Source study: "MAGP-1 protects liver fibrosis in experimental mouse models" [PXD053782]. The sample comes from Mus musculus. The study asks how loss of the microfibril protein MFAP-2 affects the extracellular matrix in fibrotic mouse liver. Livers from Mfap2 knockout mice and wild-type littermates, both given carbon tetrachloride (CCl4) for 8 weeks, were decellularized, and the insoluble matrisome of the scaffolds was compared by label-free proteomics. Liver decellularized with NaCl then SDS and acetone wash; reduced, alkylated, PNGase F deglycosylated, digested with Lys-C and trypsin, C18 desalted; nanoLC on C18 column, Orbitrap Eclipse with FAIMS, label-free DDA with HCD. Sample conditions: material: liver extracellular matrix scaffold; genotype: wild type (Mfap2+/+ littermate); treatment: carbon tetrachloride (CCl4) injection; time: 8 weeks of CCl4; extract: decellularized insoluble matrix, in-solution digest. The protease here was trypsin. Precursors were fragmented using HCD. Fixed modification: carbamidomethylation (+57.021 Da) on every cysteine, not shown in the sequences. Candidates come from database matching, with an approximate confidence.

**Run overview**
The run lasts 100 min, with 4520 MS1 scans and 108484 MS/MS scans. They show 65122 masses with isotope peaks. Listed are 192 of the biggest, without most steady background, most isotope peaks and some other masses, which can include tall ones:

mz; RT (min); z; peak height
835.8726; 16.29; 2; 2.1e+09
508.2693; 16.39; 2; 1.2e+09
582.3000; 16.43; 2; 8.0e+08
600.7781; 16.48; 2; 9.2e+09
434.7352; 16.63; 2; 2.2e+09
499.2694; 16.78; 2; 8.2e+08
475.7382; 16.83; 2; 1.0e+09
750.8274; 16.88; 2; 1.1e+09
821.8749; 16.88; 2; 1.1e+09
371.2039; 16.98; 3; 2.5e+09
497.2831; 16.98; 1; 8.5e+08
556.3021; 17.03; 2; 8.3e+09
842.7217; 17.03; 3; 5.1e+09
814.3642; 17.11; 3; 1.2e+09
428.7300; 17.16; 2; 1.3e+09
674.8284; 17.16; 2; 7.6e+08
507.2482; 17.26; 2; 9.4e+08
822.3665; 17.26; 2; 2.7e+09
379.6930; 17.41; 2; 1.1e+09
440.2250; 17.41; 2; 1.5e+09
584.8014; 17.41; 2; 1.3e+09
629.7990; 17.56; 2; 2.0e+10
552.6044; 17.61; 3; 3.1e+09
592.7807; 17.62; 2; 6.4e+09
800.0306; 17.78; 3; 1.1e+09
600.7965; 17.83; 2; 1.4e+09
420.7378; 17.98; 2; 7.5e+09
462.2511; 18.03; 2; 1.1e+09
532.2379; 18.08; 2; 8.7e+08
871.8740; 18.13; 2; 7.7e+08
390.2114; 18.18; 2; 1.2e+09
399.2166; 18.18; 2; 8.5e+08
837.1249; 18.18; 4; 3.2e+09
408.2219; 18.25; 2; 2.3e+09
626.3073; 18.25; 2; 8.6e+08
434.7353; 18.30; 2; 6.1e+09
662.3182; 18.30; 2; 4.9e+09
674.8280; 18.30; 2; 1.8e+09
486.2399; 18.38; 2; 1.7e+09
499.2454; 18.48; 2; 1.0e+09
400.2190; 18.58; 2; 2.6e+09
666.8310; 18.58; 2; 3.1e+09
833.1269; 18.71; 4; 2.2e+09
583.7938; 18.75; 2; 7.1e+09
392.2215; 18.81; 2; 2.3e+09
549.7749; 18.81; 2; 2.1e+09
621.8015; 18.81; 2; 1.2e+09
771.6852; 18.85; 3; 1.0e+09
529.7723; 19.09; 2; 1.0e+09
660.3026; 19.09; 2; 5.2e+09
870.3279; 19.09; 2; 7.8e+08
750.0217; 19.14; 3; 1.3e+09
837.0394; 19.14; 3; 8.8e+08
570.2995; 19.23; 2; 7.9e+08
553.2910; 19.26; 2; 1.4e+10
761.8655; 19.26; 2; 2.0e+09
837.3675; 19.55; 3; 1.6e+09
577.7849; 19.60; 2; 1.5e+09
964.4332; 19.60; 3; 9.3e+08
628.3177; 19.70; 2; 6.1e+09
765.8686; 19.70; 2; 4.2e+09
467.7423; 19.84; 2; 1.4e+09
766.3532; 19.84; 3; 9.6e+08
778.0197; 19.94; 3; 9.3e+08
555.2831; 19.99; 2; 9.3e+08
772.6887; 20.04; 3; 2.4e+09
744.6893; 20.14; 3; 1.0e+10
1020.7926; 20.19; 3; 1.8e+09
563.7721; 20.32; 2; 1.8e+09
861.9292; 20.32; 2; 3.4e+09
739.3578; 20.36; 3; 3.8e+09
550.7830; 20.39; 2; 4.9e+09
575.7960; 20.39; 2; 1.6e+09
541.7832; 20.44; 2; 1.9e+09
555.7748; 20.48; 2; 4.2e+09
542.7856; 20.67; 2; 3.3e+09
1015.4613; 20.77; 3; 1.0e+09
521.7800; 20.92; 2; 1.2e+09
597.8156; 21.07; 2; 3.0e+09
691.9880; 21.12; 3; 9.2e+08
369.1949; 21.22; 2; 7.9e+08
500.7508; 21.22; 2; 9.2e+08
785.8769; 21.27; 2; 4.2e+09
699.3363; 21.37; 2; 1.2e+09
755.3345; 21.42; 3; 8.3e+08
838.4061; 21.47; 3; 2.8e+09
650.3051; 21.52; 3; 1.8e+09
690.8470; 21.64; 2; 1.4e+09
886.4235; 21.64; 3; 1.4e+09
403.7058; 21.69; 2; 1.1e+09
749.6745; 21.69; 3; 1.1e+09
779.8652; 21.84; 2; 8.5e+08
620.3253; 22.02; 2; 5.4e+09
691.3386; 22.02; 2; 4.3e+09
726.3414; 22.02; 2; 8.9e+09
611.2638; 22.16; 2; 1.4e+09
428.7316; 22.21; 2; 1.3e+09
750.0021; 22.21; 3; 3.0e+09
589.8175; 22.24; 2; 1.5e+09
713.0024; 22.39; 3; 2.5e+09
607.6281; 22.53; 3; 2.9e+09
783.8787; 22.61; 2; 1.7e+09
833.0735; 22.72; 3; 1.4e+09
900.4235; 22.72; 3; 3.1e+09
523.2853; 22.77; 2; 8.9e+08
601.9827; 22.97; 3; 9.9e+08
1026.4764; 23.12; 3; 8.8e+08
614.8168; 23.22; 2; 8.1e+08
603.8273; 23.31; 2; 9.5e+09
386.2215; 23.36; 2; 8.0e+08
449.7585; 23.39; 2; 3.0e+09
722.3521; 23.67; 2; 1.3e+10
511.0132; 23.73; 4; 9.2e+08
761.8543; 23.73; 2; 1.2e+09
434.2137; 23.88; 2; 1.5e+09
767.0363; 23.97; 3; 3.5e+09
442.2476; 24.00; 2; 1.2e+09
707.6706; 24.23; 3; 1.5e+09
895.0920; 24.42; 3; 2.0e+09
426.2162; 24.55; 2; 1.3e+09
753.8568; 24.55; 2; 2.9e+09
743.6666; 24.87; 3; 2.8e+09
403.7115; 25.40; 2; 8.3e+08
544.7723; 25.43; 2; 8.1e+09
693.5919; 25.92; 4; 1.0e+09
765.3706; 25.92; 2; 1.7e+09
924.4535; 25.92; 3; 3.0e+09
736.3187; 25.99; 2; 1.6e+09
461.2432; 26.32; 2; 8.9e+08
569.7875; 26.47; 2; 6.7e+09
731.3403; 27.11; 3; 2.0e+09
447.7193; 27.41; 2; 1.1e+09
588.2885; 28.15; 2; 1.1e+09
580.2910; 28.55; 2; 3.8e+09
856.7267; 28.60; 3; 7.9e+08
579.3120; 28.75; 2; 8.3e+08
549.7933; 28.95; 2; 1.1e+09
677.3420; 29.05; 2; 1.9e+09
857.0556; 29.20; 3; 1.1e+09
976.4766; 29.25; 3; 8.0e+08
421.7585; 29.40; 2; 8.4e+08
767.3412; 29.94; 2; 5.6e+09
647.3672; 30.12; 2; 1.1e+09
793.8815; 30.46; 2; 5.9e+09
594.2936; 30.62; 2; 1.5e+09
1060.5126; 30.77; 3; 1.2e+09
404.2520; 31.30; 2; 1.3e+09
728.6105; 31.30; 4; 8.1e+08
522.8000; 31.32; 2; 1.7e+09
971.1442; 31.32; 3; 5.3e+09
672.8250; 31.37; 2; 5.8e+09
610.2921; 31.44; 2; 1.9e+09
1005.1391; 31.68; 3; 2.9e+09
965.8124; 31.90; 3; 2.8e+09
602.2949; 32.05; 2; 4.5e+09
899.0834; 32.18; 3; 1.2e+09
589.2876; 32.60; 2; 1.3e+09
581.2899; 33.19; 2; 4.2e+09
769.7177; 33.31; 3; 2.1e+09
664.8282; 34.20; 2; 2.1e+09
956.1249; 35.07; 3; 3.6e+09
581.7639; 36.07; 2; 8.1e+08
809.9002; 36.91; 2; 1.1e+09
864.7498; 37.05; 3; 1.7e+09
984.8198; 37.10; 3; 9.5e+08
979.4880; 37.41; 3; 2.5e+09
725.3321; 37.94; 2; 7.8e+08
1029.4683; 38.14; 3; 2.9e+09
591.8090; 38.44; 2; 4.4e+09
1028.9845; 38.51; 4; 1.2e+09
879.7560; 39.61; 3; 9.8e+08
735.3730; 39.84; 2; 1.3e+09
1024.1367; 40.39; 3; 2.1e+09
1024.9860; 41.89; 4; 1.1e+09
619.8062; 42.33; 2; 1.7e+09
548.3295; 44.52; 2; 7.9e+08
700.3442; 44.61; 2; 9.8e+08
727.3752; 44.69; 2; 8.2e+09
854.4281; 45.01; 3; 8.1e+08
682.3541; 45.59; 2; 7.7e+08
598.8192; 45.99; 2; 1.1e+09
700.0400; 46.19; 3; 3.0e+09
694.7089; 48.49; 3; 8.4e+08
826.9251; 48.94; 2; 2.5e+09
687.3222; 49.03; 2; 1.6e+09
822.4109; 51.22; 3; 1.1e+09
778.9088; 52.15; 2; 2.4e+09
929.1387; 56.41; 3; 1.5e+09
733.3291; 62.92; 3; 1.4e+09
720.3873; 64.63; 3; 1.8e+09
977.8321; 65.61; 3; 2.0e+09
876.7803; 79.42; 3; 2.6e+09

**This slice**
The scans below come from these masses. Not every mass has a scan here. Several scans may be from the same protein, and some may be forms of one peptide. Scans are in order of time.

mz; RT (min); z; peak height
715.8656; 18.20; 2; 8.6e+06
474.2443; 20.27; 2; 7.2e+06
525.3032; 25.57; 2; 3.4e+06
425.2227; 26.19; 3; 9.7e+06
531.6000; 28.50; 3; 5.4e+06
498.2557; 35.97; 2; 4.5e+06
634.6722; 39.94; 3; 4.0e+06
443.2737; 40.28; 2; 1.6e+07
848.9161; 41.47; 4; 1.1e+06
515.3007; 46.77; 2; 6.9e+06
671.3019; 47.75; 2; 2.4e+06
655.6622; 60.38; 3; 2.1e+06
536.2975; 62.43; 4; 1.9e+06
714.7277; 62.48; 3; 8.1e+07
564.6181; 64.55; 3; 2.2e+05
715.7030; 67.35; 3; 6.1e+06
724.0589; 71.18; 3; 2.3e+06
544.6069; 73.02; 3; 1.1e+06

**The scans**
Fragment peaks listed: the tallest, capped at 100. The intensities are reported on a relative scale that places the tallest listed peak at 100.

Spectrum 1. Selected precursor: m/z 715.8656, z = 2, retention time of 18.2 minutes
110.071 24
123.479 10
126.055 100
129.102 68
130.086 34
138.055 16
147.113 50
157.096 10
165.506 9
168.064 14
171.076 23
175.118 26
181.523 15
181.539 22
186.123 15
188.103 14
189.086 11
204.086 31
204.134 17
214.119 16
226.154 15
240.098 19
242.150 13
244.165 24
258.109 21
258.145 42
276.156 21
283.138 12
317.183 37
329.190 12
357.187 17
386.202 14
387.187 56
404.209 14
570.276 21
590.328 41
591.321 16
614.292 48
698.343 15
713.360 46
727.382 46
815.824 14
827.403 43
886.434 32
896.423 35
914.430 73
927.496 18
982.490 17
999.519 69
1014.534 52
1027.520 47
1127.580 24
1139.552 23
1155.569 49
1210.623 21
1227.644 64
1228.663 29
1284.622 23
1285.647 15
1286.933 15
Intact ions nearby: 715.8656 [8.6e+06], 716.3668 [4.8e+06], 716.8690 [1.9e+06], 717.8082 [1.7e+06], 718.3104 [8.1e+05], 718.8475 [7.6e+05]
Fragment ions:
147.113: y1
276.156: y2
357.187: b3
614.292: b5
713.360: b6
827.403: b7
914.430: b8
1027.520: b9
1155.569: b10
1284.622: b11
129.102: y1-H2O
130.086: y1-NH3
258.145: y2-H2O
386.202: y3-H2O
387.187: y3-NH3
896.423: b8-H2O
886.434: a8
999.519: a9
1127.580: a10
Best match: RAEQEVNSLQEK (99%)
Source protein: Ecotropic viral integration site 5 protein (Evi5, P97366)

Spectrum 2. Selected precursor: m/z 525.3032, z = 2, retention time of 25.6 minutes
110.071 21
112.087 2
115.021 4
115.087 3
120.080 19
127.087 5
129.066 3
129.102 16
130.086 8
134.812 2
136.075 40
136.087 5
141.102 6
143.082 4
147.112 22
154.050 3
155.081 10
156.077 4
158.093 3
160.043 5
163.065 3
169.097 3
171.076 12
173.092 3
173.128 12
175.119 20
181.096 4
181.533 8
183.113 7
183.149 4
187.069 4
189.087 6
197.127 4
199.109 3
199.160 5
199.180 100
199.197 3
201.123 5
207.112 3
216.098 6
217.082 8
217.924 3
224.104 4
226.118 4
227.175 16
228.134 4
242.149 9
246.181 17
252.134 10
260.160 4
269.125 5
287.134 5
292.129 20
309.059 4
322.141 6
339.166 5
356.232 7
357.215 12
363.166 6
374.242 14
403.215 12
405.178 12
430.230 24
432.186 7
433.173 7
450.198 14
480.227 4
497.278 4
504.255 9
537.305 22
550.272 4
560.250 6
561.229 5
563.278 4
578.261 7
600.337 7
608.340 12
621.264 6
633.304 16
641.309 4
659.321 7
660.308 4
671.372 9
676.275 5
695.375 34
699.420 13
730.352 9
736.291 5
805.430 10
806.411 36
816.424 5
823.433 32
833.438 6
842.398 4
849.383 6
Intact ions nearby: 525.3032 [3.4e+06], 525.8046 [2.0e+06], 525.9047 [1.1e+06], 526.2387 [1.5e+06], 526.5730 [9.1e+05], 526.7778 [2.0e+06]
Fragment ions:
147.112: y1
246.181: y2
374.242: y3
537.305: y4
608.340: y5
695.375: y6
823.433: y7
227.175: b2
129.102: y1-H2O
130.086: y1-NH3
356.232: y3-H2O
357.215: y3-NH3
805.430: y7-H2O
806.411: y7-NH3
403.215: y7-H2O(2+)
199.180: a2
216.098: QS internal
228.134: QV internal
242.149: IQ internal
269.125: QSA-H2O internal
287.134: QSA internal
292.129: YQ internal
322.141: SAY internal
363.166: AYQ internal
450.198: QSAY internal
136.075: imm(Y)
Best match: LIQSAYQVK (99%)
Source protein: Ecotropic viral integration site 5 protein (Evi5, P97366)

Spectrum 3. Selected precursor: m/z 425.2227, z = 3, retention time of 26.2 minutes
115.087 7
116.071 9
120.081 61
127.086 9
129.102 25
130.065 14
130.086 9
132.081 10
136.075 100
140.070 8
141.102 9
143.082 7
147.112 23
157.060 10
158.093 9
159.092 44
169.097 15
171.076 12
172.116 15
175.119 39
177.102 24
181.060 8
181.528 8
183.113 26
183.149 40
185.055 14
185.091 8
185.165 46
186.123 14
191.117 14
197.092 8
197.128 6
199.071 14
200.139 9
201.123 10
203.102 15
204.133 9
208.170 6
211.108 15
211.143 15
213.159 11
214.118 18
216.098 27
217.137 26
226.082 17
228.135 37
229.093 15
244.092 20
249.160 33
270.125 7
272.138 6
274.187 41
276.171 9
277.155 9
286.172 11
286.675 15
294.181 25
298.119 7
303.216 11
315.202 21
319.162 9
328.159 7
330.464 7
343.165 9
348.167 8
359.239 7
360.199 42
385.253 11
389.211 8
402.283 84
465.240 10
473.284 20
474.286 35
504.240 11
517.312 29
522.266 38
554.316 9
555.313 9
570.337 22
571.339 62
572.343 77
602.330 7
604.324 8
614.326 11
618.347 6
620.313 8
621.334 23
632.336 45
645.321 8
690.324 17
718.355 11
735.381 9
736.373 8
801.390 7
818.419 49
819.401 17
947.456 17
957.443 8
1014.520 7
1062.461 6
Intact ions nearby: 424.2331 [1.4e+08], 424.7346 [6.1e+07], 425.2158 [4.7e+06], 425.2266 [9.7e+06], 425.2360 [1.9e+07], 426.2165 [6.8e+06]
Fragment ions:
147.112: y1
303.216: y2
402.283: y3
517.312: y4
632.336: y5
818.419: y6
947.456: y7
213.159: b2
129.102: y1-H2O
130.086: y1-NH3
385.253: y3-NH3
614.326: y5-H2O
801.390: y6-NH3
185.165: a2
159.092: imm(W)
Best match: IVNEWDDVRK (99%)
Source protein: Ecotropic viral integration site 5 protein (Evi5, P97366)

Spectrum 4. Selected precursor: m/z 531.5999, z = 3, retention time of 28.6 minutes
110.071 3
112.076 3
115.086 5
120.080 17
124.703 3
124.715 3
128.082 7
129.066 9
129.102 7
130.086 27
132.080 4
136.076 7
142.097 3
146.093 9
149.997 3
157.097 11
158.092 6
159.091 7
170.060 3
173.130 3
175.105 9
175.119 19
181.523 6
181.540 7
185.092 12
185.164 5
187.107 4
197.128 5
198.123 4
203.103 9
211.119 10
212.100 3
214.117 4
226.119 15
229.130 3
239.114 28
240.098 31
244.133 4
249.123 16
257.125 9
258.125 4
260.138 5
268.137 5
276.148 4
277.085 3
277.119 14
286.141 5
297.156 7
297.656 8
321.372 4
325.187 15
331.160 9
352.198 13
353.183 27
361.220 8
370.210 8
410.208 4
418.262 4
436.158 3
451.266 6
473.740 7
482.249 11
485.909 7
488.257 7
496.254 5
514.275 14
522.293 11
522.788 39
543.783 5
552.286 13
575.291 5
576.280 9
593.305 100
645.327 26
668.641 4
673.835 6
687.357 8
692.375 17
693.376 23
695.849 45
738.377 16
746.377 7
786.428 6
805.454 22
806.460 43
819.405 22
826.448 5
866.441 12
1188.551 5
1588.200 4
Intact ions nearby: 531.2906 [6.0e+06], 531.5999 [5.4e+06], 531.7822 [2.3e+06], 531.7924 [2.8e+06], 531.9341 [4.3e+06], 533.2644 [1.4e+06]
Fragment ions:
175.119: y1
361.220: y3
819.405: y7
410.208: y7(2+)
488.257: y8(2+)
552.286: y9(2+)
645.327: y10(2+)
695.849: y11(2+)
746.377: y12(2+)
203.103: b2
158.092: y1-NH3
185.092: b2-H2O
286.141: b3-H2O
175.105: a2
159.091: imm(W)
Best match: TTTWQRPTMESVR (99%)
Source protein: NEDD4-like E3 ubiquitin-protein ligase WWP1 (Wwp1, Q8BZZ3)
Likely also present: QQLVPSYAR/2 at m/z 531.29, with b2 257.125, b3 370.210, y4 496.254, y5 593.305, y6 692.375, y7 805.454

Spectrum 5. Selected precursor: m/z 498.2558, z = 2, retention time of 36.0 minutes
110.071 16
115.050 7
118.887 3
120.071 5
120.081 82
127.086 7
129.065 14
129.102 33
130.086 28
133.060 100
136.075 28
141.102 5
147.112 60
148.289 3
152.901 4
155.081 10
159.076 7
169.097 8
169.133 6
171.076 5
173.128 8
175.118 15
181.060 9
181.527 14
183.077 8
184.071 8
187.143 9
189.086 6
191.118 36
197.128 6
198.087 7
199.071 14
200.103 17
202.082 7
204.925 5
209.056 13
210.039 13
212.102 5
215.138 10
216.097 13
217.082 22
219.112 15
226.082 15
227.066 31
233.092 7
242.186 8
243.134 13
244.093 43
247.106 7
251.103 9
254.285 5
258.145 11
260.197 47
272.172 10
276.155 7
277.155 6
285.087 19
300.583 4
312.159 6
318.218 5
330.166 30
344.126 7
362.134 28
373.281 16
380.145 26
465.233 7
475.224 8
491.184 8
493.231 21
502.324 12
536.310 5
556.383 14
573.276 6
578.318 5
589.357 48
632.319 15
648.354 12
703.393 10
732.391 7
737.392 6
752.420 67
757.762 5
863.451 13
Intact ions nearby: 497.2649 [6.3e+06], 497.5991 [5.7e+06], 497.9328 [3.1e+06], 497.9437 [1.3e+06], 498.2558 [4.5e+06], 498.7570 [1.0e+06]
Fragment ions:
147.112: y1
260.197: y2
373.281: y3
502.324: y4
589.357: y5
752.420: y6
244.093: b2
129.102: y1-H2O
130.086: y1-NH3
242.186: y2-H2O
863.451: y7-NH3
226.082: b2-H2O
227.066: b2-NH3
216.097: a2
330.166: SEL internal
362.134: YSE-H2O internal
380.145: YSE internal
493.231: YSEL internal
136.075: imm(Y)
Best match: DQYSELLK (99%)
Source protein: Ecotropic viral integration site 5 protein (Evi5, P97366)

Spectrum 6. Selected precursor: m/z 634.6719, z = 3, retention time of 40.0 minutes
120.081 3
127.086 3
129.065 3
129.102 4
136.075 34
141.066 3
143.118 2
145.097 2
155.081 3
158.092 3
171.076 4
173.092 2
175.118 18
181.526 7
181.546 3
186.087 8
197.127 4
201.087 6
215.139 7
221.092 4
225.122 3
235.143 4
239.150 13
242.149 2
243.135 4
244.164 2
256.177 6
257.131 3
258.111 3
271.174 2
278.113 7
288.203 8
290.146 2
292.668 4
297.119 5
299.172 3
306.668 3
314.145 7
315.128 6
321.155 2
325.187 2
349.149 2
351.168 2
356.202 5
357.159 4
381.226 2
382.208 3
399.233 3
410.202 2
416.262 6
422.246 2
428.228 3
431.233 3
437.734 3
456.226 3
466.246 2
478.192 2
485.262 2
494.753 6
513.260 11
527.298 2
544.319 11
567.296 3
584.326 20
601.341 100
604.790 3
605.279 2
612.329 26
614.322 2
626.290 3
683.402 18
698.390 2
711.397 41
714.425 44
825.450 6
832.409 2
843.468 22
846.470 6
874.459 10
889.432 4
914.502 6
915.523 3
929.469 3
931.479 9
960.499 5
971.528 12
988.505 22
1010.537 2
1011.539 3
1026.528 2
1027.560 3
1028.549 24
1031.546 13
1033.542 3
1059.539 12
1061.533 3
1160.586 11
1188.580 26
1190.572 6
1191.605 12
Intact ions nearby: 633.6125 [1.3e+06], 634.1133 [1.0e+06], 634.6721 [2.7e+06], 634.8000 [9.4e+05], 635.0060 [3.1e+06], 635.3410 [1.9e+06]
Fragment ions:
175.118: y1
288.203: y2
416.262: y3
544.319: y4
601.341: y5
714.425: y6
843.468: y7
914.502: y8
971.528: y9
1028.549: y10
1191.605: y11
256.177: b2
513.260: b4
257.131: b4(2+)
612.329: b5
306.668: b5(2+)
711.397: b6
356.202: b6(2+)
874.459: b7
437.734: b7(2+)
931.479: b8
466.246: b8(2+)
988.505: b9
494.753: b9(2+)
1059.539: b10
1188.580: b11
158.092: y1-NH3
271.174: y2-NH3
399.233: y3-NH3
527.298: y4-NH3
825.450: y7-H2O
1010.537: y10-H2O
239.150: b2-NH3
120.081: b2-NH3(2+)
485.262: a4
683.402: a6
846.470: a7
1031.546: a10
1160.586: a11
129.065: GA internal
173.092: AE-CO internal
186.087: GQ internal
201.087: AE internal
215.139: EI-CO internal
221.092: YG internal
225.122: EI-H2O internal
242.149: QI internal
243.135: EI internal
278.113: YGG internal
299.172: IGQ internal
314.145: GQQ internal
315.128: GGAE internal
349.149: YGGA internal
357.159: PCV internal
456.226: PCVV internal
136.075: imm(Y)
1011.539: y10-H2O+i
Best match: VRPCVVYGGAEIGQQIR (99%)
Source protein: ATP-dependent RNA helicase DDX3X (Ddx3x, Q62167)

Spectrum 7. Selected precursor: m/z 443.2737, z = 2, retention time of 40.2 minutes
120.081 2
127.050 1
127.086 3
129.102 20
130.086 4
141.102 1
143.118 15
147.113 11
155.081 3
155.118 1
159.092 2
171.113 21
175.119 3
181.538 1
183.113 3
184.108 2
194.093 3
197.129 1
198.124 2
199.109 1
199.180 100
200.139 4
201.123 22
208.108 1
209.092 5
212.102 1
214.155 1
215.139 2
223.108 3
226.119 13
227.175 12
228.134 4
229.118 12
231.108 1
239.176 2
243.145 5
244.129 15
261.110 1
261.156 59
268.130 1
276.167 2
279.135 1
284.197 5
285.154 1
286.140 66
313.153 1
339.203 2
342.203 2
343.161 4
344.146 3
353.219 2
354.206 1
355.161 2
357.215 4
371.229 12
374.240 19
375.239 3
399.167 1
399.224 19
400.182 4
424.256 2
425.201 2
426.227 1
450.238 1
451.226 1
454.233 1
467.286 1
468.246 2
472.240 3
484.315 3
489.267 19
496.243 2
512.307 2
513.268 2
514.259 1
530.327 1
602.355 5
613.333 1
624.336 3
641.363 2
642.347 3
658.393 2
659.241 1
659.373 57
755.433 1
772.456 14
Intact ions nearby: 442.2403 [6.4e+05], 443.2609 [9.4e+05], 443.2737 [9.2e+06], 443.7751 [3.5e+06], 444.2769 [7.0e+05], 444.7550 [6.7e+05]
Fragment ions:
147.113: y1
261.156: y2
374.240: y3
489.267: y4
602.355: y5
659.373: y6
772.456: y7
227.175: b2
284.197: b3
512.307: b5
129.102: y1-H2O
130.086: y1-NH3
243.145: y2-H2O
244.129: y2-NH3
357.215: y3-NH3
472.240: y4-NH3
641.363: y6-H2O
642.347: y6-NH3
755.433: y7-NH3
199.180: a2
484.315: a5
143.118: IG-CO internal
171.113: IG internal
200.139: IN-CO internal
201.123: ID-CO internal
228.134: IN internal
229.118: ID internal
286.140: GID internal
342.203: IDI internal
343.161: DIN internal
399.224: IGID internal
Best match: IIGIDINK (99%)
Source protein: Alcohol dehydrogenase class-3 (Adh5, P28474) (or a close relative)

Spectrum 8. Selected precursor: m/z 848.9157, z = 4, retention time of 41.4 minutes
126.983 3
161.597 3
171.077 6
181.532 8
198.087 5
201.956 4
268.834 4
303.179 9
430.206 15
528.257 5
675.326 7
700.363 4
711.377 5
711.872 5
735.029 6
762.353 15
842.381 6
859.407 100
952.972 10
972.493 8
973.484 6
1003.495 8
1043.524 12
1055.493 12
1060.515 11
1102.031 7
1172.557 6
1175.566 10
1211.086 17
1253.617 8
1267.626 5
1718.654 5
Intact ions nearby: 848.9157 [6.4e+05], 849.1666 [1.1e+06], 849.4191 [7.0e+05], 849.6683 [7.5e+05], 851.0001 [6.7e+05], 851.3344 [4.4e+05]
Fragment ions:
303.179: y2
675.326: y5
762.353: y6
859.407: y7
430.206: y7(2+)
972.493: y8
1043.524: y9
1172.557: y10
1055.493: b9
528.257: b9(2+)
711.377: b12(2+)
952.972: b17(2+)
1003.495: b18(2+)
1060.515: b19(2+)
1175.566: b21(2+)
1211.086: b22(2+)
1267.626: b23(2+)
842.381: y7-NH3
1102.031: b20-H2O(2+)
711.872: b12(2+)+i
Best match: VRQPEGCVEPLRPQSGNTNTEALPSGWEQR (90%)
Source protein: NEDD4-like E3 ubiquitin-protein ligase WWP1 (Wwp1, Q8BZZ3)

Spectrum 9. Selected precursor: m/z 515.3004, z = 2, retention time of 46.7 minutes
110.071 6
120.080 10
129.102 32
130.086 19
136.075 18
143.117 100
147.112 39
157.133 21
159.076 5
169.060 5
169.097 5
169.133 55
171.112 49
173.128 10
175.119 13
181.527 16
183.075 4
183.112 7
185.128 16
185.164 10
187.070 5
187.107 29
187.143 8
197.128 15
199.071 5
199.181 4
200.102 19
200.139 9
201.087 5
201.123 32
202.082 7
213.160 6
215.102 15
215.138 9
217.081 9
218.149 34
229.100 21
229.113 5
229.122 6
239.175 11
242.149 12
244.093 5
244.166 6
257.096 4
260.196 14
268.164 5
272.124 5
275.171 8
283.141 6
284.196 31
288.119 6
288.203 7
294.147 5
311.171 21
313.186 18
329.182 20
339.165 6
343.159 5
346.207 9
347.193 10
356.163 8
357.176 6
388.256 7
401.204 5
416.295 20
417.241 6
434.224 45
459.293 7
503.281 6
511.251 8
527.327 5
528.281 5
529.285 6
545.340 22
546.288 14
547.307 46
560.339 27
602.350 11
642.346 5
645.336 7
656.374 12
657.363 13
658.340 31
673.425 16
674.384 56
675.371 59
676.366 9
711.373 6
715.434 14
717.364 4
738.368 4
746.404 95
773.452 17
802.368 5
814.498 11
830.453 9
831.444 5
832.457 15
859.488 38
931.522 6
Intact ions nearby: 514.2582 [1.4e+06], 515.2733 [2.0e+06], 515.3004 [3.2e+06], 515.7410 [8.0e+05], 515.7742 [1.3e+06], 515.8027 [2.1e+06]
Fragment ions:
147.112: y1
218.149: y2
347.193: y3
434.224: y4
547.307: y5
675.371: y6
746.404: y7
859.488: y8
171.112: b2
284.196: b3
129.102: y1-H2O
130.086: y1-NH3
200.139: y2-H2O
201.123: y2-NH3
329.182: y3-H2O
657.363: y6-H2O
658.340: y6-NH3
143.117: a2
157.133: LA-CO internal
183.075: EA-H2O internal
185.128: LA internal
199.071: SE-H2O internal
200.102: AQ internal
201.087: EA internal
217.081: SE internal
242.149: QL internal
288.119: SEA internal
313.186: LAQ internal
401.204: LSEA internal
Best match: GLLAQLSEAK (99%)
Source protein: Ecotropic viral integration site 5 protein (Evi5, P97366)

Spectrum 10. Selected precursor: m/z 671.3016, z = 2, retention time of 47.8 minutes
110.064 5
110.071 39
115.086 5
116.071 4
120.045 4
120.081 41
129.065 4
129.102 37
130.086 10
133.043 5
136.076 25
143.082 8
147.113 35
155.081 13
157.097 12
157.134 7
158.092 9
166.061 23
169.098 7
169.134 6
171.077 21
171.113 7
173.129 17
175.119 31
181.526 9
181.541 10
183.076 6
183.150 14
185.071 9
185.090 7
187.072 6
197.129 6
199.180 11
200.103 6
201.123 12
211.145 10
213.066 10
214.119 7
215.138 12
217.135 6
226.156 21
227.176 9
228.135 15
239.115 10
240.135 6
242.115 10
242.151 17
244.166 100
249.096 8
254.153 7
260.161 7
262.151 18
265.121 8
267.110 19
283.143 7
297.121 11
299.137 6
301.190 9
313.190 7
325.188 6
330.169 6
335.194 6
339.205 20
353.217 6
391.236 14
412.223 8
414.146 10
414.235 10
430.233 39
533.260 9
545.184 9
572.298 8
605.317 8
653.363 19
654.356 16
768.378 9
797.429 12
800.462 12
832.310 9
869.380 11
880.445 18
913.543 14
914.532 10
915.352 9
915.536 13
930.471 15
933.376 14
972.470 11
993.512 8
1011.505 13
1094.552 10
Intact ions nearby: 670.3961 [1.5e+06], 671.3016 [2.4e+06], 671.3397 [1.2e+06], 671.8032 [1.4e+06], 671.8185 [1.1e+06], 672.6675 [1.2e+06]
Fragment ions:
147.113: y1
244.166: y2
391.236: y3
797.429: y7
166.061: b1
267.110: b2
414.146: b3
545.184: b4
129.102: y1-H2O
130.086: y1-NH3
226.156: y2-H2O
1011.505: y9-CH4SO
249.096: b2-H2O
832.310: b7-H2O
933.376: b8-H2O
239.115: a2
110.071: imm(H)
120.081: imm(F)
Best match: (fo)-HTM(ox)MFSATFPK (75%); else (fo)-HTMM(ox)FSATFPK (10%)
Source protein: ATP-dependent RNA helicase DDX3X (Ddx3x, Q62167) (or a close relative)

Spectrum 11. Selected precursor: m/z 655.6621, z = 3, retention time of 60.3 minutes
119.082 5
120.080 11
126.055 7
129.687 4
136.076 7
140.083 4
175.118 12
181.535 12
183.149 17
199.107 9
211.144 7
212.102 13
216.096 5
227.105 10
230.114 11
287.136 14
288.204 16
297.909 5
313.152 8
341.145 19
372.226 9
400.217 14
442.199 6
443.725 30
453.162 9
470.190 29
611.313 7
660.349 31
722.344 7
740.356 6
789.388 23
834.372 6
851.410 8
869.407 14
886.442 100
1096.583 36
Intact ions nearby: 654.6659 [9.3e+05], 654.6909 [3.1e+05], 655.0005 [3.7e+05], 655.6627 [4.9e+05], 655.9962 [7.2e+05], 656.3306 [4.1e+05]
Fragment ions:
175.118: y1
288.204: y2
660.349: y5
789.388: y6
886.442: y7
443.725: y7(2+)
1096.583: y9
230.114: b2
287.136: b3
400.217: b4
611.313: b6
740.356: b7
869.407: b8
212.102: b2-H2O
722.344: b7-H2O
372.226: a4
183.149: LP-CO internal
199.107: EP-CO internal
211.144: LP internal
227.105: EP internal
341.145: PNE internal
470.190: PNEE internal
Best match: TQGLPNEEPLPEGWEIR (99%)
Source protein: NEDD4-like E3 ubiquitin-protein ligase WWP1 (Wwp1, Q8BZZ3)

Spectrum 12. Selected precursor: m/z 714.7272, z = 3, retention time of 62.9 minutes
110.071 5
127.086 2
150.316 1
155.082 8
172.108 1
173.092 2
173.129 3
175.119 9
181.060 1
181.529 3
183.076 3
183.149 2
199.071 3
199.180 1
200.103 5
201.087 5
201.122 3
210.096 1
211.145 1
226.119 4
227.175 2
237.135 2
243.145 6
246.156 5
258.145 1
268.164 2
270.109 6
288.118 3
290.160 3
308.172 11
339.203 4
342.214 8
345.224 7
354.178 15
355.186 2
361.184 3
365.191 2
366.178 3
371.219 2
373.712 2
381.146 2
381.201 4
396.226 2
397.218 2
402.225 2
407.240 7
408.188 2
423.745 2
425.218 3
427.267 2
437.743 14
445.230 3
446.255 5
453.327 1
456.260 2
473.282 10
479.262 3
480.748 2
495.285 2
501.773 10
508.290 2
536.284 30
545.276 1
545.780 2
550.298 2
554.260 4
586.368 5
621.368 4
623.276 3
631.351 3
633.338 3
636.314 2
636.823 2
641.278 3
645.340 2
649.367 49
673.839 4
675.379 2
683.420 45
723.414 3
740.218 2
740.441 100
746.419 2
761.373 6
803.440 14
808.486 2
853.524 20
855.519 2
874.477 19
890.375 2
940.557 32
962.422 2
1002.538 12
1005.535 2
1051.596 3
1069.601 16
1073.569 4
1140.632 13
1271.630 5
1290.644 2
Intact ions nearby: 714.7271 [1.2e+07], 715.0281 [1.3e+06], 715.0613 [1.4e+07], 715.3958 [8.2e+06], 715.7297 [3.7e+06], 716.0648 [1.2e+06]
Fragment ions:
175.119: y1
246.156: y2
345.224: y3
473.282: y4
586.368: y5
683.420: y6
342.214: y6(2+)
740.441: y7
853.524: y8
427.267: y8(2+)
940.557: y9
1069.601: y10
1140.632: y11
308.172: b3
407.240: b4
536.284: b5
649.367: b6
746.419: b7
373.712: b7(2+)
803.440: b8
402.225: b8(2+)
874.477: b9
437.743: b9(2+)
1002.538: b10
501.773: b10(2+)
1073.569: b11
456.260: y4-NH3
723.414: y7-NH3
1051.596: y10-H2O
290.160: b3-H2O
631.351: b6-H2O
1271.630: b13-H2O
508.290: a5
621.368: a6
127.086: PG-CO internal
155.082: PG internal
172.108: AQ-CO internal
173.092: AE-CO internal
173.129: SL-CO internal
183.076: AE-H2O internal
183.149: IP-CO internal
200.103: AQ internal
201.087: AE internal
201.122: SL internal
211.145: IP internal
226.119: PGA internal
237.135: HV internal
258.145: SLG internal
268.164: IPG internal
270.109: AES-H2O internal
288.118: AES internal
339.203: PLQ internal
354.178: PGAQ internal
366.178: HVE internal
396.226: GPLQ internal
479.262: IHVE internal
554.260: PGAQAE internal
110.071: imm(H)
Best match: GIHVEIPGAQAESLGPLQVAR (99%)
Source protein: Electron transfer flavoprotein subunit beta (Etfb, Q9DCW4)

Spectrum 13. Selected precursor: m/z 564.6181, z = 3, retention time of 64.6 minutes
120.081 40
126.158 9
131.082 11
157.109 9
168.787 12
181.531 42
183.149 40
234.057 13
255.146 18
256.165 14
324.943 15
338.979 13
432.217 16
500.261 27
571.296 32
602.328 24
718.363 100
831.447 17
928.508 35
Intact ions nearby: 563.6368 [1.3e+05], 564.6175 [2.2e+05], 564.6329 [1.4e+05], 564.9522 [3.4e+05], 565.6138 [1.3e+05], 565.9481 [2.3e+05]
Fragment ions:
500.261: y4
571.296: y5
718.363: y6
831.447: y7
928.508: y8
157.109: y1-H2O
255.146: y2-NH3
131.082: a2
120.081: imm(F)
Best match: ASSEEFIPIFANNPR (90%)
Source protein: Vacuolar protein sorting-associated protein 11 homolog (Vps11, Q91W86)

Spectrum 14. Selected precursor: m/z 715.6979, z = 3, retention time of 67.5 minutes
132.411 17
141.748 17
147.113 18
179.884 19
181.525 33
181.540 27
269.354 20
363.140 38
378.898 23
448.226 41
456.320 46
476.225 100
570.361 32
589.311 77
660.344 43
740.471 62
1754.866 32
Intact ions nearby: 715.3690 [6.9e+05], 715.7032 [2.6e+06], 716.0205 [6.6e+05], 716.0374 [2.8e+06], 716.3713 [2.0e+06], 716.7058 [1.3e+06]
Fragment ions:
147.113: y1
456.320: y4
570.361: y5
740.471: y7
363.140: b3
476.225: b4
589.311: b5
660.344: b6
Best match: (pyro)-QHNILASVGEDEEGINPLVK (90%)
Source protein: Vacuolar protein sorting-associated protein 11 homolog (Vps11, Q91W86)

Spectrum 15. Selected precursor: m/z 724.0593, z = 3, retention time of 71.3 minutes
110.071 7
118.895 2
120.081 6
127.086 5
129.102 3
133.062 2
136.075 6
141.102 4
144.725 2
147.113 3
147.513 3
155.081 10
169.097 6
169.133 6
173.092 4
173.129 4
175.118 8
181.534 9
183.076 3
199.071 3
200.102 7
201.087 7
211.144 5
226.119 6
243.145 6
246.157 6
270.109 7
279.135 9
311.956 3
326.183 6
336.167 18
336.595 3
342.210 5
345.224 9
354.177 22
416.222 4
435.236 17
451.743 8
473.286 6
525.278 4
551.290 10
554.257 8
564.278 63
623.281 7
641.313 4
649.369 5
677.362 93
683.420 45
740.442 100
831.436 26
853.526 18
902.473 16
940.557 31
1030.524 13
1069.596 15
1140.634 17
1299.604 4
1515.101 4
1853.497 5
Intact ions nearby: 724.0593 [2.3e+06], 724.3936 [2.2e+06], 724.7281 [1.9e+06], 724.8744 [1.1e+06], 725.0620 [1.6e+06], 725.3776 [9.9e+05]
Compared with scan 12, the neutral mass is about 28.00 Da heavier. The peaks in common include that scan's y4, y6, y6(2+), y7, y8, y9, y10 and y11. Moved by the same mass: that scan's b3 to 336.167, b4 to 435.236, b5 to 564.278, b6 to 677.362, b8 to 831.436.
Fragment ions:
175.118: y1
246.157: y2
345.224: y3
473.286: y4
683.420: y6
342.210: y6(2+)
740.442: y7
853.526: y8
940.557: y9
1069.596: y10
1140.634: y11
336.167: b3
435.236: b4
564.278: b5
677.362: b6
831.436: b8
416.222: b8(2+)
902.473: b9
451.743: b9(2+)
1030.524: b10
551.290: b11(2+)
649.369: a6
127.086: PG-CO internal
155.081: PG internal
173.092: AE-CO internal
183.076: AE-H2O internal
200.102: AQ internal
201.087: AE internal
211.144: IP internal
226.119: PGA internal
354.177: PGAQ internal
554.257: PGAQAE internal
110.071: imm(H)
Best match: (fo)-GIHVEIPGAQAESLGPLQVAR (90%)
Source protein: Electron transfer flavoprotein subunit beta (Etfb, Q9DCW4)

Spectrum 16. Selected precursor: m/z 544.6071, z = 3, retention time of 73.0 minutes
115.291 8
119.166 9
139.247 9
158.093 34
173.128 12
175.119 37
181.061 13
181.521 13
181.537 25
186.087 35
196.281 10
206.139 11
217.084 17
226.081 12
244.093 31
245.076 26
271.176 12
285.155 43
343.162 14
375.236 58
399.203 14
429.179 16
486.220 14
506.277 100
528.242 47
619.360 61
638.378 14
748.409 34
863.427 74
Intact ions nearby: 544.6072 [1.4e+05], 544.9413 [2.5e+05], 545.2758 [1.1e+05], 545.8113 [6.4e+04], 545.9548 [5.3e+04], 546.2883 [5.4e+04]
Fragment ions:
175.119: y1
375.236: y3
506.277: y4
619.360: y5
748.409: y6
863.427: y7
186.087: b2
285.155: b3
399.203: b4
528.242: b5
271.176: y2-NH3
158.093: a2
217.084: DE-CO internal
226.081: NE-H2O internal
244.093: NE internal
245.076: DE internal
343.162: VNE internal
486.220: ELQD internal
Best match: NAVNELQDELMSIR (99%)
Source protein: Ecotropic viral integration site 5 protein (Evi5, P97366)

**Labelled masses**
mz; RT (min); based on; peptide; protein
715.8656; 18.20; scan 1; RAEQEVNSLQEK; Evi5
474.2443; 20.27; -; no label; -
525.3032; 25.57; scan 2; LIQSAYQVK; Evi5
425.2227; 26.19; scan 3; IVNEWDDVRK; Evi5
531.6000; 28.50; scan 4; TTTWQRPTMESVR; Wwp1
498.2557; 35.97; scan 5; DQYSELLK; Evi5
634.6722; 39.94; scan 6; VRPCVVYGGAEIGQQIR; Ddx3x
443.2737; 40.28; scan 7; IIGIDINK; Adh5 (or a close relative)
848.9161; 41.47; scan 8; VRQPEGCVEPLRPQSGNTNTEALPSGWEQR; Wwp1
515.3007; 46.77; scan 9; GLLAQLSEAK; Evi5
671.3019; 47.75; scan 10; (fo)-HTM(ox)MFSATFPK (site uncertain); Ddx3x (or a close relative)
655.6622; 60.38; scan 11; TQGLPNEEPLPEGWEIR; Wwp1
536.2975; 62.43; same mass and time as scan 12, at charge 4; GIHVEIPGAQAESLGPLQVAR; Etfb
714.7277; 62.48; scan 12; GIHVEIPGAQAESLGPLQVAR; Etfb
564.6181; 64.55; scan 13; ASSEEFIPIFANNPR; Vps11
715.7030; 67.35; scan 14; (pyro)-QHNILASVGEDEEGINPLVK; Vps11
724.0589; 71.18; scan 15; (fo)-GIHVEIPGAQAESLGPLQVAR; Etfb
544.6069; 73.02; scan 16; NAVNELQDELMSIR; Evi5

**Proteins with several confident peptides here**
- Scans 1, 2, 3, 5, 9 and 16: 6 peptides of Ecotropic viral integration site 5 protein (Evi5, P97366). These scans cover residues 141-150, 186-193, 394-402, 557-570, 603-614 and 624-633 of its 809 residues.
- Scans 4, 8 and 11: 3 peptides of NEDD4-like E3 ubiquitin-protein ligase WWP1 (Wwp1, Q8BZZ3). These scans cover residues 325-354, 402-414 and 485-501 of its 918 residues.
- Scans 6 and 10: 2 peptides of ATP-dependent RNA helicase DDX3X (Ddx3x, Q62167). These scans cover residues 295-311 and 377-387 of its 662 residues. 1 of the peptides could also come from a close relative.
- Scans 13 and 14: 2 peptides of Vacuolar protein sorting-associated protein 11 homolog (Vps11, Q91W86). These scans cover residues 95-114 and 588-602 of its 941 residues.